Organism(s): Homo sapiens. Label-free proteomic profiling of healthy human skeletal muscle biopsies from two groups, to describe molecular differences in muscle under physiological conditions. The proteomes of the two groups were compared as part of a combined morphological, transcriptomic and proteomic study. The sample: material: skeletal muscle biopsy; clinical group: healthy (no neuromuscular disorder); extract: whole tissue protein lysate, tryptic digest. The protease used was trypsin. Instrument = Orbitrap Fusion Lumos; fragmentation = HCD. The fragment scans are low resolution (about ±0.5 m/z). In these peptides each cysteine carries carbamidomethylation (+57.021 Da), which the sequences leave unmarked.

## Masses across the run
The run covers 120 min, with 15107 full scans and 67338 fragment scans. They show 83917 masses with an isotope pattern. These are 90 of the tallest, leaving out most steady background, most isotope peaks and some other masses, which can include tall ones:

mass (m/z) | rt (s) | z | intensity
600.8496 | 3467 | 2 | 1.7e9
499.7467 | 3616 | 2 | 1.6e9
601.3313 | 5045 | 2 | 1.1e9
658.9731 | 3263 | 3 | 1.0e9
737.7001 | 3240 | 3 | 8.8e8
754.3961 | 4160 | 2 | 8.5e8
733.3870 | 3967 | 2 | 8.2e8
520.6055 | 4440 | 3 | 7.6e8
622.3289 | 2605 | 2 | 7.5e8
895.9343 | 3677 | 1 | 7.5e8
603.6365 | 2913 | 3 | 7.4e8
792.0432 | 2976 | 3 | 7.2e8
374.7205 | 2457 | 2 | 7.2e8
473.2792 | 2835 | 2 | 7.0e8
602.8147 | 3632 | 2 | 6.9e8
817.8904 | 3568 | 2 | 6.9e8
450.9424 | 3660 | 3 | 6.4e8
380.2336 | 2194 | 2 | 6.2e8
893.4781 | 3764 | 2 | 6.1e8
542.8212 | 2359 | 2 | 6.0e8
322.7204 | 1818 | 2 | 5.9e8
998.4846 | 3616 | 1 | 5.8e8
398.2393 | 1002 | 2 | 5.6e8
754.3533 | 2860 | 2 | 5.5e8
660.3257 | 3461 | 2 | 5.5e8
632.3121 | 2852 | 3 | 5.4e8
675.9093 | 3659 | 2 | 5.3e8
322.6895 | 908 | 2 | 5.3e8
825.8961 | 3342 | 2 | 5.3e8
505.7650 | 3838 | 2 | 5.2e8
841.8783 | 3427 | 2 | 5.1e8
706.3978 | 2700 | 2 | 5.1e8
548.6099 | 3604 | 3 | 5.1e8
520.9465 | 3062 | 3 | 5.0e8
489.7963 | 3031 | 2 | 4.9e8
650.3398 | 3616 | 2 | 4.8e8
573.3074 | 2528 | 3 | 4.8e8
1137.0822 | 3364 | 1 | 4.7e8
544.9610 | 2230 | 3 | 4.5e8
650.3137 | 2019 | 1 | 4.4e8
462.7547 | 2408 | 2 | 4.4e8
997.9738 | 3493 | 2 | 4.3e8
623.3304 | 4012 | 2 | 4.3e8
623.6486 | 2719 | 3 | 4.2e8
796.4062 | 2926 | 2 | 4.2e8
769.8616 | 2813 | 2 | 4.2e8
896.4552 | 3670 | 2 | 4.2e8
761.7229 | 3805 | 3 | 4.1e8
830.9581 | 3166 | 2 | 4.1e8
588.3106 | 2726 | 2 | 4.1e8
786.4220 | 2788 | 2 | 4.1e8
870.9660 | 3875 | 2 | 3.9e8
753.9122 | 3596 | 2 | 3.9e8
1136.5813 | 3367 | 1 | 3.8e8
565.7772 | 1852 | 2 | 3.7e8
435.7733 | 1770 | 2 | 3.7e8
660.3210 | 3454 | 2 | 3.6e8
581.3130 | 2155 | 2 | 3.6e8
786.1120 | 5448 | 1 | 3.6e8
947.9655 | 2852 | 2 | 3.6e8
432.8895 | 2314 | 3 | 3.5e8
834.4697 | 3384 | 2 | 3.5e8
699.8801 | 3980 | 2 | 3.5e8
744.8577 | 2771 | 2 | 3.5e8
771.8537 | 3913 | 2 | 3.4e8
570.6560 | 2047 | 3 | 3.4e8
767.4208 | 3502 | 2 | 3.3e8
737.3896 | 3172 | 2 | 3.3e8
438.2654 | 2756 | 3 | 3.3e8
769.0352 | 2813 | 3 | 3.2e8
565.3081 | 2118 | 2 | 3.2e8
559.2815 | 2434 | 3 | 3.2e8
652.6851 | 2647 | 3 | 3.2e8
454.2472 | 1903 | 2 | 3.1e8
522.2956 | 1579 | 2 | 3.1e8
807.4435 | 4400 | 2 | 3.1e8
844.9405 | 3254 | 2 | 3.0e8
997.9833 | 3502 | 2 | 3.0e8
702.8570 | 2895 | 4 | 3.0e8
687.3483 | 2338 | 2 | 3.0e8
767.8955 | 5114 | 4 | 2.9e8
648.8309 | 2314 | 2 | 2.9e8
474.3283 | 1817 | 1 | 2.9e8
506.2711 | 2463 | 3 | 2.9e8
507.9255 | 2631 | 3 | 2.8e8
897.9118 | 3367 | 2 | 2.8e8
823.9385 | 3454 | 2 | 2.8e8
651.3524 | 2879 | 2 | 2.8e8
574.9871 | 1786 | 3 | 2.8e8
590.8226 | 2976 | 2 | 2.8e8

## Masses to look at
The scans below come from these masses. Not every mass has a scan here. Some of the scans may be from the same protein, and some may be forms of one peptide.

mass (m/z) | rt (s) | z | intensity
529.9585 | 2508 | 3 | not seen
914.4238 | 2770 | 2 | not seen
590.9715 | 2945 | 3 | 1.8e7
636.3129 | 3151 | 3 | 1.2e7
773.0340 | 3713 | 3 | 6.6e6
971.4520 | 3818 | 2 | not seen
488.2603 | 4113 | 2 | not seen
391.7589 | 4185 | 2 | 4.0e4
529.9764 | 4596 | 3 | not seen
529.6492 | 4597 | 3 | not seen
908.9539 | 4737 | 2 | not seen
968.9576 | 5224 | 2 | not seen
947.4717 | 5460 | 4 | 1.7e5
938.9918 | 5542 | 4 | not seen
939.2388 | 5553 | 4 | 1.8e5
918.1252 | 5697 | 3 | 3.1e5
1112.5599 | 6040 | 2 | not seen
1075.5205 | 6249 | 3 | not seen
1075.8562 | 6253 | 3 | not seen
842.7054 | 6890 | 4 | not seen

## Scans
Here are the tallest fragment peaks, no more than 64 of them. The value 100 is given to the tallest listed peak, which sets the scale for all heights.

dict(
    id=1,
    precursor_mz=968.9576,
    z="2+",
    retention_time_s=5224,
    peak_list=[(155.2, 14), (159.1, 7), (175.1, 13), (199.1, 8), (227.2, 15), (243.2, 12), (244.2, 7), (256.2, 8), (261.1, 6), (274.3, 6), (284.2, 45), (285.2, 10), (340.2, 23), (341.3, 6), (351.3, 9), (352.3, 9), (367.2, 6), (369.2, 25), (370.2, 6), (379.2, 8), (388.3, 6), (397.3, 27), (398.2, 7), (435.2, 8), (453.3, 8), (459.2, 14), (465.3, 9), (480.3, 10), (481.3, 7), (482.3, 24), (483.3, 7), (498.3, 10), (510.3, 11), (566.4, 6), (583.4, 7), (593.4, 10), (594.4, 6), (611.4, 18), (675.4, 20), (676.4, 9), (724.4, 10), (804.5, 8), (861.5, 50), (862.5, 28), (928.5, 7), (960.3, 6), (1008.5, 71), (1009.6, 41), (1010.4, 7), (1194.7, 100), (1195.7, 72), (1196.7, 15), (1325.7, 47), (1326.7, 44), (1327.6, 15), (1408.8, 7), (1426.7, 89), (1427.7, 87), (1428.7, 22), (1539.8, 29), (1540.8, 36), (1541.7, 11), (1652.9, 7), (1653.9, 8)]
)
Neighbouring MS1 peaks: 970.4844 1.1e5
Top candidate: GPELLTMWFGESEANVR via the M+1 peak, 0.60
From: Transitional endoplasmic reticulum ATPase (VCP, P55072), if the peptide is right
Fragment annotation:
b2 155.2
imm. W 159.1
y1 175.1
y2 274.3
b3 284.2
a4 369.2
b4-H2O 379.2
y3 388.3
b4 397.3
b4 isotope 398.2
y4 459.2
a5 482.3
b5 510.3
a6 583.4
b6-H2O 593.4
b6 611.4
y6 675.4
y6 isotope 676.4
b7-H2O 724.4
y7 804.5
y8 861.5
y8 isotope 862.5
b8 928.5
y9 1008.5
y9 isotope 1009.6
y10 1194.7
y10 isotope 1195.7
y11 1325.7
y11 isotope 1326.7
y12-H2O 1408.8
y12 1426.7
y12 isotope 1427.7
y13 1539.8
y14 1652.9
y14 isotope 1653.9

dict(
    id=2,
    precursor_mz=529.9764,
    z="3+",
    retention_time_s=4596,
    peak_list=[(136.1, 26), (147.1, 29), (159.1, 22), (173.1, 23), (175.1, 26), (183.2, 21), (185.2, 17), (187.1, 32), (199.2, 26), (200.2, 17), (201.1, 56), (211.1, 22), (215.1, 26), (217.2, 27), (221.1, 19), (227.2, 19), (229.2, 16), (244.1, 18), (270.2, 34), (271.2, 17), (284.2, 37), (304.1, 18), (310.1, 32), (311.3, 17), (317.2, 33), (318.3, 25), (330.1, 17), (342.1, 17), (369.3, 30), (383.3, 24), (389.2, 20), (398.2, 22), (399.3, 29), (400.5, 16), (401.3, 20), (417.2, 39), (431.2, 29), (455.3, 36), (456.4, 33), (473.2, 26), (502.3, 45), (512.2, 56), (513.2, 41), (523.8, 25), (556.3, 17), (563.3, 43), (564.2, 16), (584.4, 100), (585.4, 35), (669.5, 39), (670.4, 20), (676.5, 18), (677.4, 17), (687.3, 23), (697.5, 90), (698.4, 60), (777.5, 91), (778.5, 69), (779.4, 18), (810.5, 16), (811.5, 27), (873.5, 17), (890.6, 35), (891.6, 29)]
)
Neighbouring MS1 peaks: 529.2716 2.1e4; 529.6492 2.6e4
Top candidate: RIVSQ[Deamidated]LLTLMDGLK, 0.80
From: Transitional endoplasmic reticulum ATPase (VCP, P55072), if the peptide is right
Fragment annotation:
y1 147.1
y3++ 159.1
b3++ 185.2
b2 270.2
y3 317.2
b3 369.3
y7++ 389.2
y9++ 502.3
y5 563.3
y5 isotope 564.2
y6 676.5
y7 777.5
b7 811.5
y8-NH3 873.5
y8 890.6

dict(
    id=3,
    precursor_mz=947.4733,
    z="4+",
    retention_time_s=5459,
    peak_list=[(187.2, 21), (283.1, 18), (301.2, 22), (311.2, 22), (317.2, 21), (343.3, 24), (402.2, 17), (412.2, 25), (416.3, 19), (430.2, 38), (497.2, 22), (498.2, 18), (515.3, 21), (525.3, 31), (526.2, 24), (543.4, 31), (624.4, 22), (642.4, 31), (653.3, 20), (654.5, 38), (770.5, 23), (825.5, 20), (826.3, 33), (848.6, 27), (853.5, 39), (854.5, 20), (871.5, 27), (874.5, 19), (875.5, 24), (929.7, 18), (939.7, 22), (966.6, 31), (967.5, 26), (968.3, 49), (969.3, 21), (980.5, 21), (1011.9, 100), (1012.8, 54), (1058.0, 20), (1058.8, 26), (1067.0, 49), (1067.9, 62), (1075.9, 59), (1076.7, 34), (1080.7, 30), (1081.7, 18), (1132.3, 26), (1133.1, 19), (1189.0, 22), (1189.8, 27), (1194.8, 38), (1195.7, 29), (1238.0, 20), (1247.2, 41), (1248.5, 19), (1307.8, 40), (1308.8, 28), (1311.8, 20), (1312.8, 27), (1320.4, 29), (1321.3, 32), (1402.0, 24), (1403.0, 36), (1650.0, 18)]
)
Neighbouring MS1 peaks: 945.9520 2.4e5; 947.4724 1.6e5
Top candidate: EGDQIVGATIYFDNLQ[Deamidated]SGEVTQLLNTMGHHTVGLK, 0.25; EGDQIVGATIYFDN[Deamidated]LQSGEVTQLLNTMGHHTVGLK, 0.20; EGDQIVGATIYFDNLQSGEVTQ[Deamidated]LLNTMGHHTVGLK, 0.20; EGDQIVGATIYFDNLQSGEVTQLLN[Deamidated]TMGHHTVGLK, 0.05
Localization is not certain.
From: Neuroblast differentiation-associated protein AHNAK (AHNAK, Q09666), if the peptide is right
Fragment annotation for the first candidate:
b2 187.2
y3 317.2
a4 402.2
b4-H2O 412.2
y4 416.3
b4 430.2
a5 515.3
b5-H2O 525.3
b5 543.4
b6-H2O 624.4
b6 642.4
y6 654.5
b8 770.5
y8 848.6
b9-H2O 853.5
b9 871.5
y17++ 939.7
b10-H2O 966.6
y18++ 968.3
y19++ 1011.9
y20++ 1075.9
y10 1080.7
y10 isotope 1081.7
y22++ 1189.8
y11 1194.8
y11 isotope 1195.7
y23++ 1247.2
y12 1307.8
y12 isotope 1308.8
y24-H2O++ 1311.8
y15 1650.0

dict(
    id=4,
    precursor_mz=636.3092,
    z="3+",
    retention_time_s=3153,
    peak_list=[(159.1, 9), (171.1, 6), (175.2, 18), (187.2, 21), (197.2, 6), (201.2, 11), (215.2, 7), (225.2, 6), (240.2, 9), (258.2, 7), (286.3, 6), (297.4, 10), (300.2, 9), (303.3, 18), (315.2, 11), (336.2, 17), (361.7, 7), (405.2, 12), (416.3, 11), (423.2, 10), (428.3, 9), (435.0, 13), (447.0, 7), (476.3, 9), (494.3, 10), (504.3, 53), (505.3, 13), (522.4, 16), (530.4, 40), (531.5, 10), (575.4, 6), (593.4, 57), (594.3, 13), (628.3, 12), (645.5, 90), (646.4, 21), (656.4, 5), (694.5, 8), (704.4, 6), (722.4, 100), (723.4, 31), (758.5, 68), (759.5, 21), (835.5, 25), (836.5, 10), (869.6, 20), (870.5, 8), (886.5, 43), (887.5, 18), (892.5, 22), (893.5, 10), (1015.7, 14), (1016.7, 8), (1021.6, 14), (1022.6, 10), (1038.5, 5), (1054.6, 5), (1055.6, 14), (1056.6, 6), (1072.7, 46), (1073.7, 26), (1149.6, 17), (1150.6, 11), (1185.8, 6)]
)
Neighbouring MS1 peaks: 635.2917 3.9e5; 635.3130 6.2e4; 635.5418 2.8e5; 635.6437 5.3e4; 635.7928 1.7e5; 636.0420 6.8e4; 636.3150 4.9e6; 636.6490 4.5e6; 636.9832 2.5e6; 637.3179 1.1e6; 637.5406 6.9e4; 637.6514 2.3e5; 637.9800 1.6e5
Top candidate: unknown

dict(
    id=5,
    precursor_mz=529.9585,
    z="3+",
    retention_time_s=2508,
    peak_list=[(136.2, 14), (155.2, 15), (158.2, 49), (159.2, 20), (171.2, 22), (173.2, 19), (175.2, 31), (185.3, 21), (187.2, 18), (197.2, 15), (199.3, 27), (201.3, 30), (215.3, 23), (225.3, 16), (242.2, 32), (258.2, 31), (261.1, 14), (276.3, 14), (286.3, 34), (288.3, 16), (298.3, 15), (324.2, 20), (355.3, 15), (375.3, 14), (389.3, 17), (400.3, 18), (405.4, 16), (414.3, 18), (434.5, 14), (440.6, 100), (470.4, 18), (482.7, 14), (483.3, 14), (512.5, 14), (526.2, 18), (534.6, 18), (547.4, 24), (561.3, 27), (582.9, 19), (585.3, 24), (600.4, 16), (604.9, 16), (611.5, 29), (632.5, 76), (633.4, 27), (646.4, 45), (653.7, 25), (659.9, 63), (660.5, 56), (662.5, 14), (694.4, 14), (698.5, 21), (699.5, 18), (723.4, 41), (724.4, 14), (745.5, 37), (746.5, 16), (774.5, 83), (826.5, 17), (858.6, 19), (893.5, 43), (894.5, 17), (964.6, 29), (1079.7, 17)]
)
Top candidate: LGVPGSLAGIGHEAGPR, 0.99
From: Isoform 5 of Immunoglobulin-like and fibronectin type III domain-containing protein 1 (IGFN1, Q86VF2-5)
Fragment annotation:
b2 171.2
y1 175.2
a3 242.2
y4 400.3
y14+++ 440.6
y10++ 482.7
y12++ 582.9
y13++ 611.5
y14++ 659.9
b16-H2O++ 698.5
y7 723.4
y7 isotope 724.4
y9 893.5
y9 isotope 894.5
y10 964.6

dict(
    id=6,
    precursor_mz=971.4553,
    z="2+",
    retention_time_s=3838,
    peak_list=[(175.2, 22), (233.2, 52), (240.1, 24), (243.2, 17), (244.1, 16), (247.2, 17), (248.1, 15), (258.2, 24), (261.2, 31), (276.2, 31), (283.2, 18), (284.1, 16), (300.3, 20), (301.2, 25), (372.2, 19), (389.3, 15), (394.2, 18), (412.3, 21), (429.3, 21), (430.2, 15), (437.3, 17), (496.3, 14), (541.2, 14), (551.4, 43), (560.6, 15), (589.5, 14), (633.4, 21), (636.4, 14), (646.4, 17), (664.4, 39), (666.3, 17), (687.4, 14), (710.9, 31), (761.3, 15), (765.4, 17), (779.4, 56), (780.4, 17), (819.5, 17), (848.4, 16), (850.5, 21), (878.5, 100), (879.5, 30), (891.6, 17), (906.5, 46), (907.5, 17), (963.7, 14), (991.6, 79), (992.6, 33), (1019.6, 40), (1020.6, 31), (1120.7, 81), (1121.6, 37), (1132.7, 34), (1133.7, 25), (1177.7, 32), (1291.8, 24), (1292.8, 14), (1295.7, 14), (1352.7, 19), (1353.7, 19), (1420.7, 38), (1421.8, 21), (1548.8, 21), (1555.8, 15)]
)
Top candidate: GSLEDSGYILSWNEAGSR via the M+1 peak, 0.99
From: Isoform 5 of Immunoglobulin-like and fibronectin type III domain-containing protein 1 (IGFN1, Q86VF2-5)
Fragment annotation:
y1 175.2
b3-H2O 240.1
b3 258.2
y3-H2O 301.2
y4-H2O 372.2
y6 633.4
b7 646.4
y7 819.5
y8 906.5
y8 isotope 907.5
y9 1019.6
y9 isotope 1020.6
y10 1132.7
y10 isotope 1133.7
y11 1295.7
y12 1352.7
y12 isotope 1353.7

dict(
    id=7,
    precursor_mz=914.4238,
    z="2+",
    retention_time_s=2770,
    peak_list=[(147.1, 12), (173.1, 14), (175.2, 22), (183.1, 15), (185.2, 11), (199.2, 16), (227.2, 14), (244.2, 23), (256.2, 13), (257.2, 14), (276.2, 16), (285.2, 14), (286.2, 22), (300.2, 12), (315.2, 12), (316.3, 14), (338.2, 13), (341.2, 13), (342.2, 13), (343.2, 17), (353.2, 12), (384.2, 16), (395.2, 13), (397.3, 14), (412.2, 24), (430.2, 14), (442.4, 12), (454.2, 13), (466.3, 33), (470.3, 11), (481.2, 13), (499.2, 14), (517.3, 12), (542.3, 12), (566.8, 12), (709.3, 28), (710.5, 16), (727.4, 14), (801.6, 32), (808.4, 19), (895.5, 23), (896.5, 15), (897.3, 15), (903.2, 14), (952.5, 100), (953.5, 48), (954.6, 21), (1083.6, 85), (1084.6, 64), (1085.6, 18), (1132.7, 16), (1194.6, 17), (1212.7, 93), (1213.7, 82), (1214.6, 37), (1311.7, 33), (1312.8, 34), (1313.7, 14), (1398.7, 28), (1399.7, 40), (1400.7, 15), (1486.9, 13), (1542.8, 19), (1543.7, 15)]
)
Top candidate: DGLGSSVEMGSVNEAGYR, 0.90
From: Isoform 5 of Immunoglobulin-like and fibronectin type III domain-containing protein 1 (IGFN1, Q86VF2-5)
Fragment annotation:
b2 173.1
y1 175.2
b3 286.2
a4 315.2
y2 338.2
b4 343.2
y3 395.2
b5-H2O 412.2
b5 430.2
y4 466.3
b6-H2O 499.2
b6 517.3
y10++ 542.3
y6 709.3
y6 isotope 710.5
b8-H2O 727.4
y7 808.4
y8 895.5
y8 isotope 896.5
y9 952.5
y9 isotope 953.5
y10 1083.6
y10 isotope 1084.6
y11-H2O 1194.6
y11 1212.7
y11 isotope 1213.7
y12 1311.7
y12 isotope 1312.8
y13 1398.7
y15 1542.8
y15 isotope 1543.7

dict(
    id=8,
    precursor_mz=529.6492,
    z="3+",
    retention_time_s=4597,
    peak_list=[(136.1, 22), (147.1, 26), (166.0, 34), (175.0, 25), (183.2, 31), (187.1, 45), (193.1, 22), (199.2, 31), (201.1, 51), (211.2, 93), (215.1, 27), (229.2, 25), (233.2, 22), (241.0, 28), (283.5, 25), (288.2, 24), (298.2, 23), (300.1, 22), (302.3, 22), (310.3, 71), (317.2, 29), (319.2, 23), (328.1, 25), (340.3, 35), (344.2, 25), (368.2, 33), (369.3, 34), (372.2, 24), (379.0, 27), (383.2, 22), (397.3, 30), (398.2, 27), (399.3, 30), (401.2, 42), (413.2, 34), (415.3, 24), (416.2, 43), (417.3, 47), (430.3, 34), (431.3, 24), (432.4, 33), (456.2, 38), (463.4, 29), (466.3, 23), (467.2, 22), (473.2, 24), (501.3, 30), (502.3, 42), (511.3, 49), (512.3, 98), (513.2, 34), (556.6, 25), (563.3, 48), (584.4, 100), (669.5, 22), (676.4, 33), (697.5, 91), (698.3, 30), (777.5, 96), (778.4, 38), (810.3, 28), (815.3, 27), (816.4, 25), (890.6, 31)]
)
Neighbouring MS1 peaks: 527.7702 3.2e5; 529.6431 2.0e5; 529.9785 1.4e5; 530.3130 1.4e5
Top candidate: RIVSQLLTLMDGLK, 0.99
From: Transitional endoplasmic reticulum ATPase (VCP, P55072)
Fragment annotation:
y1 147.1
y3 317.2
b3 369.3
y4-NH3 415.3
y4 432.4
b8++ or b4 456.2
y9++ 502.3
y5 563.3
b5 584.4
a6 669.5
y6 676.4
b6 697.5
b6 isotope 698.3
y7 777.5
y7 isotope 778.4
y8 890.6

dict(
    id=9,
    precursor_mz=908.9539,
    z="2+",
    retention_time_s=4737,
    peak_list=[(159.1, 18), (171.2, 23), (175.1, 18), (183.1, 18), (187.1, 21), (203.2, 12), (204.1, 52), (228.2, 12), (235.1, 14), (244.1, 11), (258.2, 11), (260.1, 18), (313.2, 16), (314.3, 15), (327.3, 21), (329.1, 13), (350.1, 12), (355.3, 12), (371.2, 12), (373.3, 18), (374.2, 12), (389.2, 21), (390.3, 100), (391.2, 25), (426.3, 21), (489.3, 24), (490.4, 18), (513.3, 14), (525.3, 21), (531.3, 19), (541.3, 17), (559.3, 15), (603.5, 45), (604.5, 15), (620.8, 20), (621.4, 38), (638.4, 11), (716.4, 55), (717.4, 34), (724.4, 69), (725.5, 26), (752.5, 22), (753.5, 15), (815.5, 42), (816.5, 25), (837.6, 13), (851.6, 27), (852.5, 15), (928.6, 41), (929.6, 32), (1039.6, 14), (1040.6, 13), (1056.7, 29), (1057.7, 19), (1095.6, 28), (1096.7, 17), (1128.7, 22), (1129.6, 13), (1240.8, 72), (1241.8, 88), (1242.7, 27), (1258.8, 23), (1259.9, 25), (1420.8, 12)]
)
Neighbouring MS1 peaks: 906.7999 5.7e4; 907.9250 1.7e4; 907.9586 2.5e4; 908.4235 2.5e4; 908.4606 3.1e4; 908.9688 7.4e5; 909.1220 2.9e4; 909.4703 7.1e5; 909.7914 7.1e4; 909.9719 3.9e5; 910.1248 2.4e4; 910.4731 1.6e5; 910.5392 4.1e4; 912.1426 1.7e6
Top candidate: GLSDGEWQQVLNVWGK via the M+1 peak, 0.50; GLSDGEWQ[Deamidated]QVLNVWGK, 0.20; GLSDGEWQQ[Deamidated]VLNVWGK, 0.20
From: Myoglobin (MB, P68082, Equus caballus), a common contaminant
Fragment annotation for the first candidate:
imm. W 159.1
b2 171.2
y2-NH3 187.1
y2 204.1
b3 258.2
b4 or y3-NH3 373.3
y3 390.3
y3 isotope 391.2
y4 489.3
a6 531.3
b6-H2O 541.3
b6 559.3
y5 603.5
y5 isotope 604.5
y6 716.4
y7 815.5
y7 isotope 816.5

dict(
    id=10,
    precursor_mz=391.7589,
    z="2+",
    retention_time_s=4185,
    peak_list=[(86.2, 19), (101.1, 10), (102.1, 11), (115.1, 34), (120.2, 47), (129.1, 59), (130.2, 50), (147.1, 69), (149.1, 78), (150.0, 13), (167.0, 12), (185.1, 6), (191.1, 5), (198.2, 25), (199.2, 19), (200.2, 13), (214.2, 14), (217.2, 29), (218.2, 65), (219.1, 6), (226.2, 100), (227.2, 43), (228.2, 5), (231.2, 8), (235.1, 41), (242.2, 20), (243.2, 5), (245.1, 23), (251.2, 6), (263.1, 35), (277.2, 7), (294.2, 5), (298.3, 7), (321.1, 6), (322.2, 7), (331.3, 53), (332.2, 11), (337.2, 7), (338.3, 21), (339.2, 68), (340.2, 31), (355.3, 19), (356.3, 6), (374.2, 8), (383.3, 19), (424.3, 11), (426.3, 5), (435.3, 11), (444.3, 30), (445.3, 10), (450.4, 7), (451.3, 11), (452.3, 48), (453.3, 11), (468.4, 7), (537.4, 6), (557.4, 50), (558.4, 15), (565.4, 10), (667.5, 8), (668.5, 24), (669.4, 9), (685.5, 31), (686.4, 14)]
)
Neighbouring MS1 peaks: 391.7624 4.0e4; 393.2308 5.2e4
Top candidate: KPILSPK, 0.70; PKILSPK, 0.20
The peaks leave doubt about the order of one residue pair.
From: Cation channel sperm-associated targeting subunit tau (C2CD6, Q53TS8), if the peptide is right
Fragment annotation for the first candidate:
imm. L/I 86.2
a1 101.1
y1-H2O 129.1
y1 147.1
a2 198.2
b2 226.2
b3-NH3 322.2
y3 331.3
b3 339.2
a4 424.3
y4-H2O 426.3
b4-NH3 435.3
y4 444.3
y4 isotope 445.3
b4 452.3
b4 isotope 453.3
y5 557.4
y5 isotope 558.4

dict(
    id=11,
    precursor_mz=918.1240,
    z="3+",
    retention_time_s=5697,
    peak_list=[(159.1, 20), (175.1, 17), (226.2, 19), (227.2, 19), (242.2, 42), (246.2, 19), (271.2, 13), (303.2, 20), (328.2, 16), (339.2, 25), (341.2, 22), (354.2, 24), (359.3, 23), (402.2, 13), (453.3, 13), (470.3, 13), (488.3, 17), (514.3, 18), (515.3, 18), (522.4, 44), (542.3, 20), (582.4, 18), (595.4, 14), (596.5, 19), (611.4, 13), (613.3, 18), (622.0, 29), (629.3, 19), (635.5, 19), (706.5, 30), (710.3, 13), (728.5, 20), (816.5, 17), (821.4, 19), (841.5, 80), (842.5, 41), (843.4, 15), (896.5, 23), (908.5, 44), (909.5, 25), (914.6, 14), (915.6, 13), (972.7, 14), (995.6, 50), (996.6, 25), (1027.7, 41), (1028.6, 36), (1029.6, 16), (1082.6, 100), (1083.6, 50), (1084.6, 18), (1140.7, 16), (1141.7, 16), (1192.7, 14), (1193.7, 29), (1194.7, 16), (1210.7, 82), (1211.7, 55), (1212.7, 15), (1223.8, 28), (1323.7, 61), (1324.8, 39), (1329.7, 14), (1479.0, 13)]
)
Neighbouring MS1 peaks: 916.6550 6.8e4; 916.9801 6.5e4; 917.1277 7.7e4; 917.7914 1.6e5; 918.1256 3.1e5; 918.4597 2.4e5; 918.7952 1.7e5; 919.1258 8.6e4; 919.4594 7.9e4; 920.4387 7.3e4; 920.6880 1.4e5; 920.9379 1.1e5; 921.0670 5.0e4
Top candidate: VSPETVDSVIMGN[Deamidated]VLQSSSDAIYLAR, 0.20; VSPETVDSVIMGNVLQ[Deamidated]SSSDAIYLAR, 0.15
Localization is not certain.
From: 3-ketoacyl-CoA thiolase, mitochondrial (ACAA2, P42765), if the peptide is right
Fragment annotation for the first candidate:
y1 175.1
y2 246.2
y3 359.3
b5 514.3
y4 522.4
b6-H2O 595.4
b6 613.3
y5 635.5
y6 706.5
b7-H2O 710.3
b7 728.5
y7 821.4
b9-H2O 896.5
y8 908.5
y8 isotope 909.5
b9 914.6
y9 995.6
y9 isotope 996.6
b10 1027.7
y10 1082.6
y10 isotope 1083.6
b11-H2O 1140.7
y11-H2O 1192.7
y11-NH3 1193.7
y11-NH3 isotope 1194.7
y11 1210.7
y11 isotope 1211.7
y12 1323.7
y12 isotope 1324.8

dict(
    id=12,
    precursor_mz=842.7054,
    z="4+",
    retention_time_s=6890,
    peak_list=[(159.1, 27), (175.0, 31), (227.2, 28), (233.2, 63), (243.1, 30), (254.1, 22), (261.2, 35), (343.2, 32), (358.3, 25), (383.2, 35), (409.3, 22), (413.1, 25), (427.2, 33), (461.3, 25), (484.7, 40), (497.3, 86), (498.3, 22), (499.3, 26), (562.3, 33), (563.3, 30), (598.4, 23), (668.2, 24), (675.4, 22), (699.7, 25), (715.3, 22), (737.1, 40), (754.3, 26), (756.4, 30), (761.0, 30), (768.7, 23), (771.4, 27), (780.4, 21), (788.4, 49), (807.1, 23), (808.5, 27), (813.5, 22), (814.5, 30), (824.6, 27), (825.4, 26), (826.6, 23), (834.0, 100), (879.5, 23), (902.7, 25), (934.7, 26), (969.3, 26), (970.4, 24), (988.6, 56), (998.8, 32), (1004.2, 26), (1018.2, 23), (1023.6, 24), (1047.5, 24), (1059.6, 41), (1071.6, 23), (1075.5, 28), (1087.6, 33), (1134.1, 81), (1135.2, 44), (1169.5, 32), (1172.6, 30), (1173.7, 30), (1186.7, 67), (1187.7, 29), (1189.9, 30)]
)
Top candidate: LGMAPFHFWVPEVTQGTPLTSGLLLLTWQK, 0.90
From: NADH-ubiquinone oxidoreductase chain 2 (MT-ND2, P03891)
Fragment annotation:
imm. W 159.1
y3 461.3
y4 562.3
y5 675.4
b7 754.3
b13++ 756.4
y6-NH3 771.4
y6 788.4
b14++ 807.1
y15++ 814.5
b18++ 998.8
y9 1071.6
b9 1087.6
b10 1186.7
b10 isotope 1187.7

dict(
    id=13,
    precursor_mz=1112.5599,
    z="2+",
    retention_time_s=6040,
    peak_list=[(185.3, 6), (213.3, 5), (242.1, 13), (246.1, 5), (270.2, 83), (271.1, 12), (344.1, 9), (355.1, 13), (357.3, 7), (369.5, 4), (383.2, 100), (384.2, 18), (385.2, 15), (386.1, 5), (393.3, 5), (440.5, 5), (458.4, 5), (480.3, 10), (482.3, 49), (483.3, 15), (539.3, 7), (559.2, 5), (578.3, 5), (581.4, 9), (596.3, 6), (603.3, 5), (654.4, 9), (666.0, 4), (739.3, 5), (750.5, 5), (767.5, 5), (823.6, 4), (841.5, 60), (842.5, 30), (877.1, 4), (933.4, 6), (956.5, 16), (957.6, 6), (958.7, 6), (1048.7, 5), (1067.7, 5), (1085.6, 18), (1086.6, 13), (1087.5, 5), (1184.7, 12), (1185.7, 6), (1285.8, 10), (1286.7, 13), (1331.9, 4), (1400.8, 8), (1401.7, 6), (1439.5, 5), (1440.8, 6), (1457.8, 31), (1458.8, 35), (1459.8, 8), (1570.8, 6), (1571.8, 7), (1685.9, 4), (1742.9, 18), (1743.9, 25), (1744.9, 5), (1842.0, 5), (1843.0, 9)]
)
Top candidate: [Formyl]-QILVGDIGDTVEDPYTSFVK, 0.90
From: Cofilin-2 (CFL2, Q9Y281)
Fragment annotation:
a2 242.1
y2 246.1
b2 270.2
b3 383.2
b3 isotope 384.2
y3 393.3
y4 480.3
b4 482.3
b4 isotope 483.3
b5 539.3
y5 581.4
b6 654.4
b7-NH3 750.5
b7 767.5
y7-H2O 823.6
y7 841.5
y7 isotope 842.5
y8 956.5
y8 isotope 957.6
y9-H2O 1067.7
y9 1085.6
y9 isotope 1086.6
y10 1184.7
y10 isotope 1185.7
y11 1285.8
y12 1400.8
y12 isotope 1401.7
y13-NH3 1440.8
y13 1457.8
y13 isotope 1458.8
y14 1570.8
y15 1685.9
y16 1742.9
b16 1744.9
y17 1842.0

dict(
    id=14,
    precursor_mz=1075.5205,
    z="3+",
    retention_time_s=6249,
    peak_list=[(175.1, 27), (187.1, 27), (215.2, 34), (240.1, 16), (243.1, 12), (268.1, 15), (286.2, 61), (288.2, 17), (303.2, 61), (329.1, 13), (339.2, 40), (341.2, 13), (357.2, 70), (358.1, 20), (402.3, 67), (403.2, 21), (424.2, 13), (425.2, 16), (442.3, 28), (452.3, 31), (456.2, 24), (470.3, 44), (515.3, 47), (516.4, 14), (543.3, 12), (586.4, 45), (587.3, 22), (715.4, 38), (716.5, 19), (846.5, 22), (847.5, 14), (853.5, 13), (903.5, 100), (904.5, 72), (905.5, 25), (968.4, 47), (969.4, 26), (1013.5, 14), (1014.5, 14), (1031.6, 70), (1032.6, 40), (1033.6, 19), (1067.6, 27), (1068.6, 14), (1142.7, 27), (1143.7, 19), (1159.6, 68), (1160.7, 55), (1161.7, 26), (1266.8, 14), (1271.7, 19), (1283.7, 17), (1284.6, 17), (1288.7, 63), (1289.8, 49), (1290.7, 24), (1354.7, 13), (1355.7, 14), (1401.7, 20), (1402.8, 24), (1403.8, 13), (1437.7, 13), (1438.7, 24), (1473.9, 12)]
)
Top candidate: TLAALPDQDSFYDVTDALEQQGMEALVQR, 0.99
From: FH1/FH2 domain-containing protein 1 (FHOD1, Q9Y613)
Fragment annotation:
y1 175.1
a2 187.1
b2 215.2
b3-H2O 268.1
b3 286.2
y2 303.2
b4-H2O 339.2
b4 357.2
b4 isotope 358.1
y3 402.3
y3 isotope 403.2
b5-H2O or y8++ 452.3
b5 470.3
y4 515.3
y4 isotope 516.4
y5 586.4
y5 isotope 587.3
y6 715.4
y6 isotope 716.5
y7 846.5
y7 isotope 847.5
y8 903.5
y8 isotope 904.5
y9-H2O 1013.5
y9-NH3 1014.5
y9 1031.6
y9 isotope 1032.6
y10 or b11 1159.6
y11 1288.7
y11 isotope 1289.8
b25++ 1355.7
y12 1401.7
b13 1437.7

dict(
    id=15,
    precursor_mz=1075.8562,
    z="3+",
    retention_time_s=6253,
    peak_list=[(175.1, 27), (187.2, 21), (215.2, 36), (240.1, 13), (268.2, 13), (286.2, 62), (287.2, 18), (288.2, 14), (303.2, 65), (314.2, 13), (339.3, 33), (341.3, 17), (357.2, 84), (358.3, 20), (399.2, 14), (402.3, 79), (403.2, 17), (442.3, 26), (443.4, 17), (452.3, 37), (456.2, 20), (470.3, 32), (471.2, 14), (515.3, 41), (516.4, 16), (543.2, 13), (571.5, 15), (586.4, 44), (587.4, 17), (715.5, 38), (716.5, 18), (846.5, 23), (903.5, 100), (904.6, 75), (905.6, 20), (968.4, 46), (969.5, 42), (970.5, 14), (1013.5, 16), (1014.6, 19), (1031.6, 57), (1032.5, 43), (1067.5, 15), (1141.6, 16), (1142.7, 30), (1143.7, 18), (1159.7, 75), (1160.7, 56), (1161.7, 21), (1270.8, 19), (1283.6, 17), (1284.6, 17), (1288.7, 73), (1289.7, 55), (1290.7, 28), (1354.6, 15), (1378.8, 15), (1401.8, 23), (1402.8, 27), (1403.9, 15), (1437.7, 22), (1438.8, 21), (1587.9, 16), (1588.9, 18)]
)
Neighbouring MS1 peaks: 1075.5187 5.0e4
Top candidate: TLAALPDQDSFYDVTDALEQQGMEALVQR via the M+1 peak, 0.85
From: FH1/FH2 domain-containing protein 1 (FHOD1, Q9Y613)
Fragment annotation:
y1 175.1
a2 187.2
b2 215.2
b3-H2O 268.2
b3 286.2
y2 303.2
b4-H2O 339.3
b4 357.2
b4 isotope 358.3
y3 402.3
y3 isotope 403.2
a5 442.3
y8++ or b5-H2O 452.3
b5 470.3
b5 isotope 471.2
y4 515.3
y4 isotope 516.4
y5 586.4
y5 isotope 587.4
y6 715.5
y6 isotope 716.5
y7 846.5
y8 903.5
y9-H2O 1013.5
y9-NH3 1014.6
y9 1031.6
y9 isotope 1032.5
b11-H2O or y10-H2O 1141.6
y10 or b11 1159.7
y11 1288.7
y11 isotope 1289.7
y12 1401.8
b13 1437.7
b13 isotope 1438.8
y14 1587.9
y14 isotope 1588.9

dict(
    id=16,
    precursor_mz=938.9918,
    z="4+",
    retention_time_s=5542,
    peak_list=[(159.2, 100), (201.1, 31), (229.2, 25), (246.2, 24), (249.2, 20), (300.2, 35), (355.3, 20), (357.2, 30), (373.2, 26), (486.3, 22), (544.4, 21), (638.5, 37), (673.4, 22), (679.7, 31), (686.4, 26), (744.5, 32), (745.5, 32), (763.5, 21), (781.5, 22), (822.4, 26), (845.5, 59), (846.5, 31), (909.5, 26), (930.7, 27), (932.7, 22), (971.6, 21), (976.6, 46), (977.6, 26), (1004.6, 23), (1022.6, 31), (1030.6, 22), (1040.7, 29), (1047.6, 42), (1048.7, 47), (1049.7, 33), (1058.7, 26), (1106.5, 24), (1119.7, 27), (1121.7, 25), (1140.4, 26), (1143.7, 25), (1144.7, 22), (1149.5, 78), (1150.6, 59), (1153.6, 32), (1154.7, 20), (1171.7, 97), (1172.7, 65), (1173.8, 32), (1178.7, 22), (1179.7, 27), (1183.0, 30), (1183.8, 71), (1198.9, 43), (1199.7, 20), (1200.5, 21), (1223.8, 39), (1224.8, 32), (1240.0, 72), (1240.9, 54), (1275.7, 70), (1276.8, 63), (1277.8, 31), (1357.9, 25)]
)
Top candidate: LGSDIKLEDSLWVSLTDQHVQLPMAMTAENLAVK, 0.99
From: 3-ketoacyl-CoA thiolase, mitochondrial (ACAA2, P42765)
Fragment annotation:
imm. W 159.2
y2-NH3 229.2
y2 246.2
b4-H2O 355.3
b4 373.2
b5 486.3
y5 544.4
y12++ 638.5
y6 673.4
b12++ 679.7
y7 744.5
y8 845.5
y8 isotope 846.5
b9 971.6
y9 976.6
y9 isotope 977.6
y10-NH3 or a10 1030.6
y10 1047.6
b10 1058.7
y21-H2O++ or b31-H2O+++ 1140.4
a11 1143.7
y21++ 1149.5
b11 1171.7
b11 isotope 1172.7
y11 1178.7
b21++ 1183.0
y22++ 1198.9
b22++ 1240.0
y12 1275.7
y12 isotope 1276.8
b12 1357.9

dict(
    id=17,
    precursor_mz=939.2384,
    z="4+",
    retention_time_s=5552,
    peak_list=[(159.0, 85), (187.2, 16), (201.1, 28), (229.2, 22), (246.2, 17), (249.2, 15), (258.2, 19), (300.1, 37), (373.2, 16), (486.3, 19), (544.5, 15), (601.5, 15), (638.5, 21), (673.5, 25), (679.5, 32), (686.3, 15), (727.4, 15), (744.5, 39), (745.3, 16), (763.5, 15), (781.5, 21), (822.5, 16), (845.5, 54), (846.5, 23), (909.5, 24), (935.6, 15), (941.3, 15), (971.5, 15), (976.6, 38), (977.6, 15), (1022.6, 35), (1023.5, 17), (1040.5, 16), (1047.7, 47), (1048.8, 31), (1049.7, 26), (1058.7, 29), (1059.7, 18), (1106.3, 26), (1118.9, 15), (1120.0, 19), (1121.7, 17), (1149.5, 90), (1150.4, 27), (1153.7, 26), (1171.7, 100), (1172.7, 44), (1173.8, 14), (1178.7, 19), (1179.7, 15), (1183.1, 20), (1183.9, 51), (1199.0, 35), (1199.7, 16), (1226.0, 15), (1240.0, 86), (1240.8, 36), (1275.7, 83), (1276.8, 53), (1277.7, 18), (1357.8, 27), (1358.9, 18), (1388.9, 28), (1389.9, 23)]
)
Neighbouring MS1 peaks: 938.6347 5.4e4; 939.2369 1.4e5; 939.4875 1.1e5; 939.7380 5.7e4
Top candidate: LGSDIKLEDSLWVSLTDQHVQLPMAMTAENLAVK via the M+1 peak, 0.50; LGSDIKLEDSLWVSLTDQHVQ[Deamidated]LPMAMTAENLAVK, 0.20; LGSDIKLEDSLWVSLTDQ[Deamidated]HVQLPMAMTAENLAVK, 0.20
From: 3-ketoacyl-CoA thiolase, mitochondrial (ACAA2, P42765)
Fragment annotation for the first candidate:
imm. W 159.0
b4++ 187.2
y2-NH3 229.2
y2 246.2
b3 258.2
b4 373.2
b5 486.3
y5 544.5
y12++ 638.5
y6 673.5
b12++ 679.5
b7 or y7-NH3 727.4
y7 744.5
y7 isotope 745.3
y8 845.5
y8 isotope 846.5
y17++ 941.3
b9 971.5
y9 976.6
y9 isotope 977.6
y10 1047.7
y10 isotope 1048.8
b10 1058.7
b10 isotope 1059.7
y21++ 1149.5
b11-H2O 1153.7
b11 1171.7
b11 isotope 1172.7
y11 1178.7
y11 isotope 1179.7
b21++ 1183.1
y22++ 1199.0
b22++ 1240.0
y12 1275.7
y12 isotope 1276.8
b12 1357.8
b12 isotope 1358.9
y13 1388.9
y13 isotope 1389.9

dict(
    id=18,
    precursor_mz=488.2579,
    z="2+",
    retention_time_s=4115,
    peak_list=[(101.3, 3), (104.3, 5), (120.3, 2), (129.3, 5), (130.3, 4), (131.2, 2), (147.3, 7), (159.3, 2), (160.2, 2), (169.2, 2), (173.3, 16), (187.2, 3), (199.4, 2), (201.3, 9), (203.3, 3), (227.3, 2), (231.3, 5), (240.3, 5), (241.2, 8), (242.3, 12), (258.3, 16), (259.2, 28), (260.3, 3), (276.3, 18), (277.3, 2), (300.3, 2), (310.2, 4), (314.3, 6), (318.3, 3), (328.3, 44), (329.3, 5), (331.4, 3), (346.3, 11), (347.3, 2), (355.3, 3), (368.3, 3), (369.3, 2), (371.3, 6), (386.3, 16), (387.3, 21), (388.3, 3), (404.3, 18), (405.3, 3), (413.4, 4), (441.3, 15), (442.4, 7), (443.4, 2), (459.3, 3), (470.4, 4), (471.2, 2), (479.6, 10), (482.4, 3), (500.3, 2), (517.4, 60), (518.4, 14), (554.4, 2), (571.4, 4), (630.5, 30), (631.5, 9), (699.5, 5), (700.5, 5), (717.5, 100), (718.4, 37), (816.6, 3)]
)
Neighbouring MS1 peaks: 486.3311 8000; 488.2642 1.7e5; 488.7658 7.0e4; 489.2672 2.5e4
Top candidate: ESELIQTR, 0.40; GNSSLIKEQ, 0.25
The fragments do not clearly separate these candidates.
Fragment annotation for the first candidate:
y2-H2O 258.3
y2-NH3 or y4++ 259.2
y2 276.3
a3 318.3
b3-H2O 328.3
b3 346.3
y3-H2O 386.3
y3-NH3 387.3
y3-NH3 isotope 388.3
y3 404.3
y3 isotope 405.3
b4-H2O 441.3
b4 459.3
precursor-H2O++ 479.6
y4-NH3 500.3
y4 517.4
y4 isotope 518.4
b5-H2O 554.4
y5 630.5
y5 isotope 631.5
b6 700.5

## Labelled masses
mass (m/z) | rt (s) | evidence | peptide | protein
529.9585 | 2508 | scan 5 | LGVPGSLAGIGHEAGPR | IGFN1
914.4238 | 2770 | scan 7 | DGLGSSVEMGSVNEAGYR | IGFN1
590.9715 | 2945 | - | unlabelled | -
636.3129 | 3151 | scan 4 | unlabelled | -
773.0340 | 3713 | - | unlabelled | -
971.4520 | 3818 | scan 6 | GSLEDSGYILSWNEAGSR via the M+1 peak | IGFN1
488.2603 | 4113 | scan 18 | ESELIQTR (only a guess) | -
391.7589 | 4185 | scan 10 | KPILSPK (uncertain) | C2CD6, if the peptide is right
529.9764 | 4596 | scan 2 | RIVSQ[Deamidated]LLTLMDGLK (uncertain) | VCP, if the peptide is right
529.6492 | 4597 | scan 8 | RIVSQLLTLMDGLK | VCP
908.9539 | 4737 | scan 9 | GLSDGEWQQVLNVWGK via the M+1 peak (modification uncertain) | MB of Equus caballus, a contaminant
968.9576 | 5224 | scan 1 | GPELLTMWFGESEANVR via the M+1 peak (uncertain) | VCP, if the peptide is right
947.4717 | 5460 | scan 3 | EGDQIVGATIYFDNLQ[Deamidated]SGEVTQLLNTMGHHTVGLK (only a guess) | AHNAK, if the peptide is right
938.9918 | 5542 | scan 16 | LGSDIKLEDSLWVSLTDQHVQLPMAMTAENLAVK | ACAA2
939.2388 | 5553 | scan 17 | LGSDIKLEDSLWVSLTDQHVQLPMAMTAENLAVK via the M+1 peak (modification uncertain) | ACAA2
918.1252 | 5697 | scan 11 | VSPETVDSVIMGN[Deamidated]VLQSSSDAIYLAR (only a guess) | ACAA2, if the peptide is right
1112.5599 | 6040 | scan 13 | [Formyl]-QILVGDIGDTVEDPYTSFVK | CFL2
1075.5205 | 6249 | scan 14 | TLAALPDQDSFYDVTDALEQQGMEALVQR | FHOD1
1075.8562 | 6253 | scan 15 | TLAALPDQDSFYDVTDALEQQGMEALVQR via the M+1 peak | FHOD1
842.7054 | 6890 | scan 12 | LGMAPFHFWVPEVTQGTPLTSGLLLLTWQK | MT-ND2

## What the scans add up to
- Scans 5, 6 and 7: 3 peptides of Isoform 5 of Immunoglobulin-like and fibronectin type III domain-containing protein 1 (IGFN1, Q86VF2-5). These scans cover residues 1694-1711, 2306-2323 and 2365-2381 of its 3708 residues.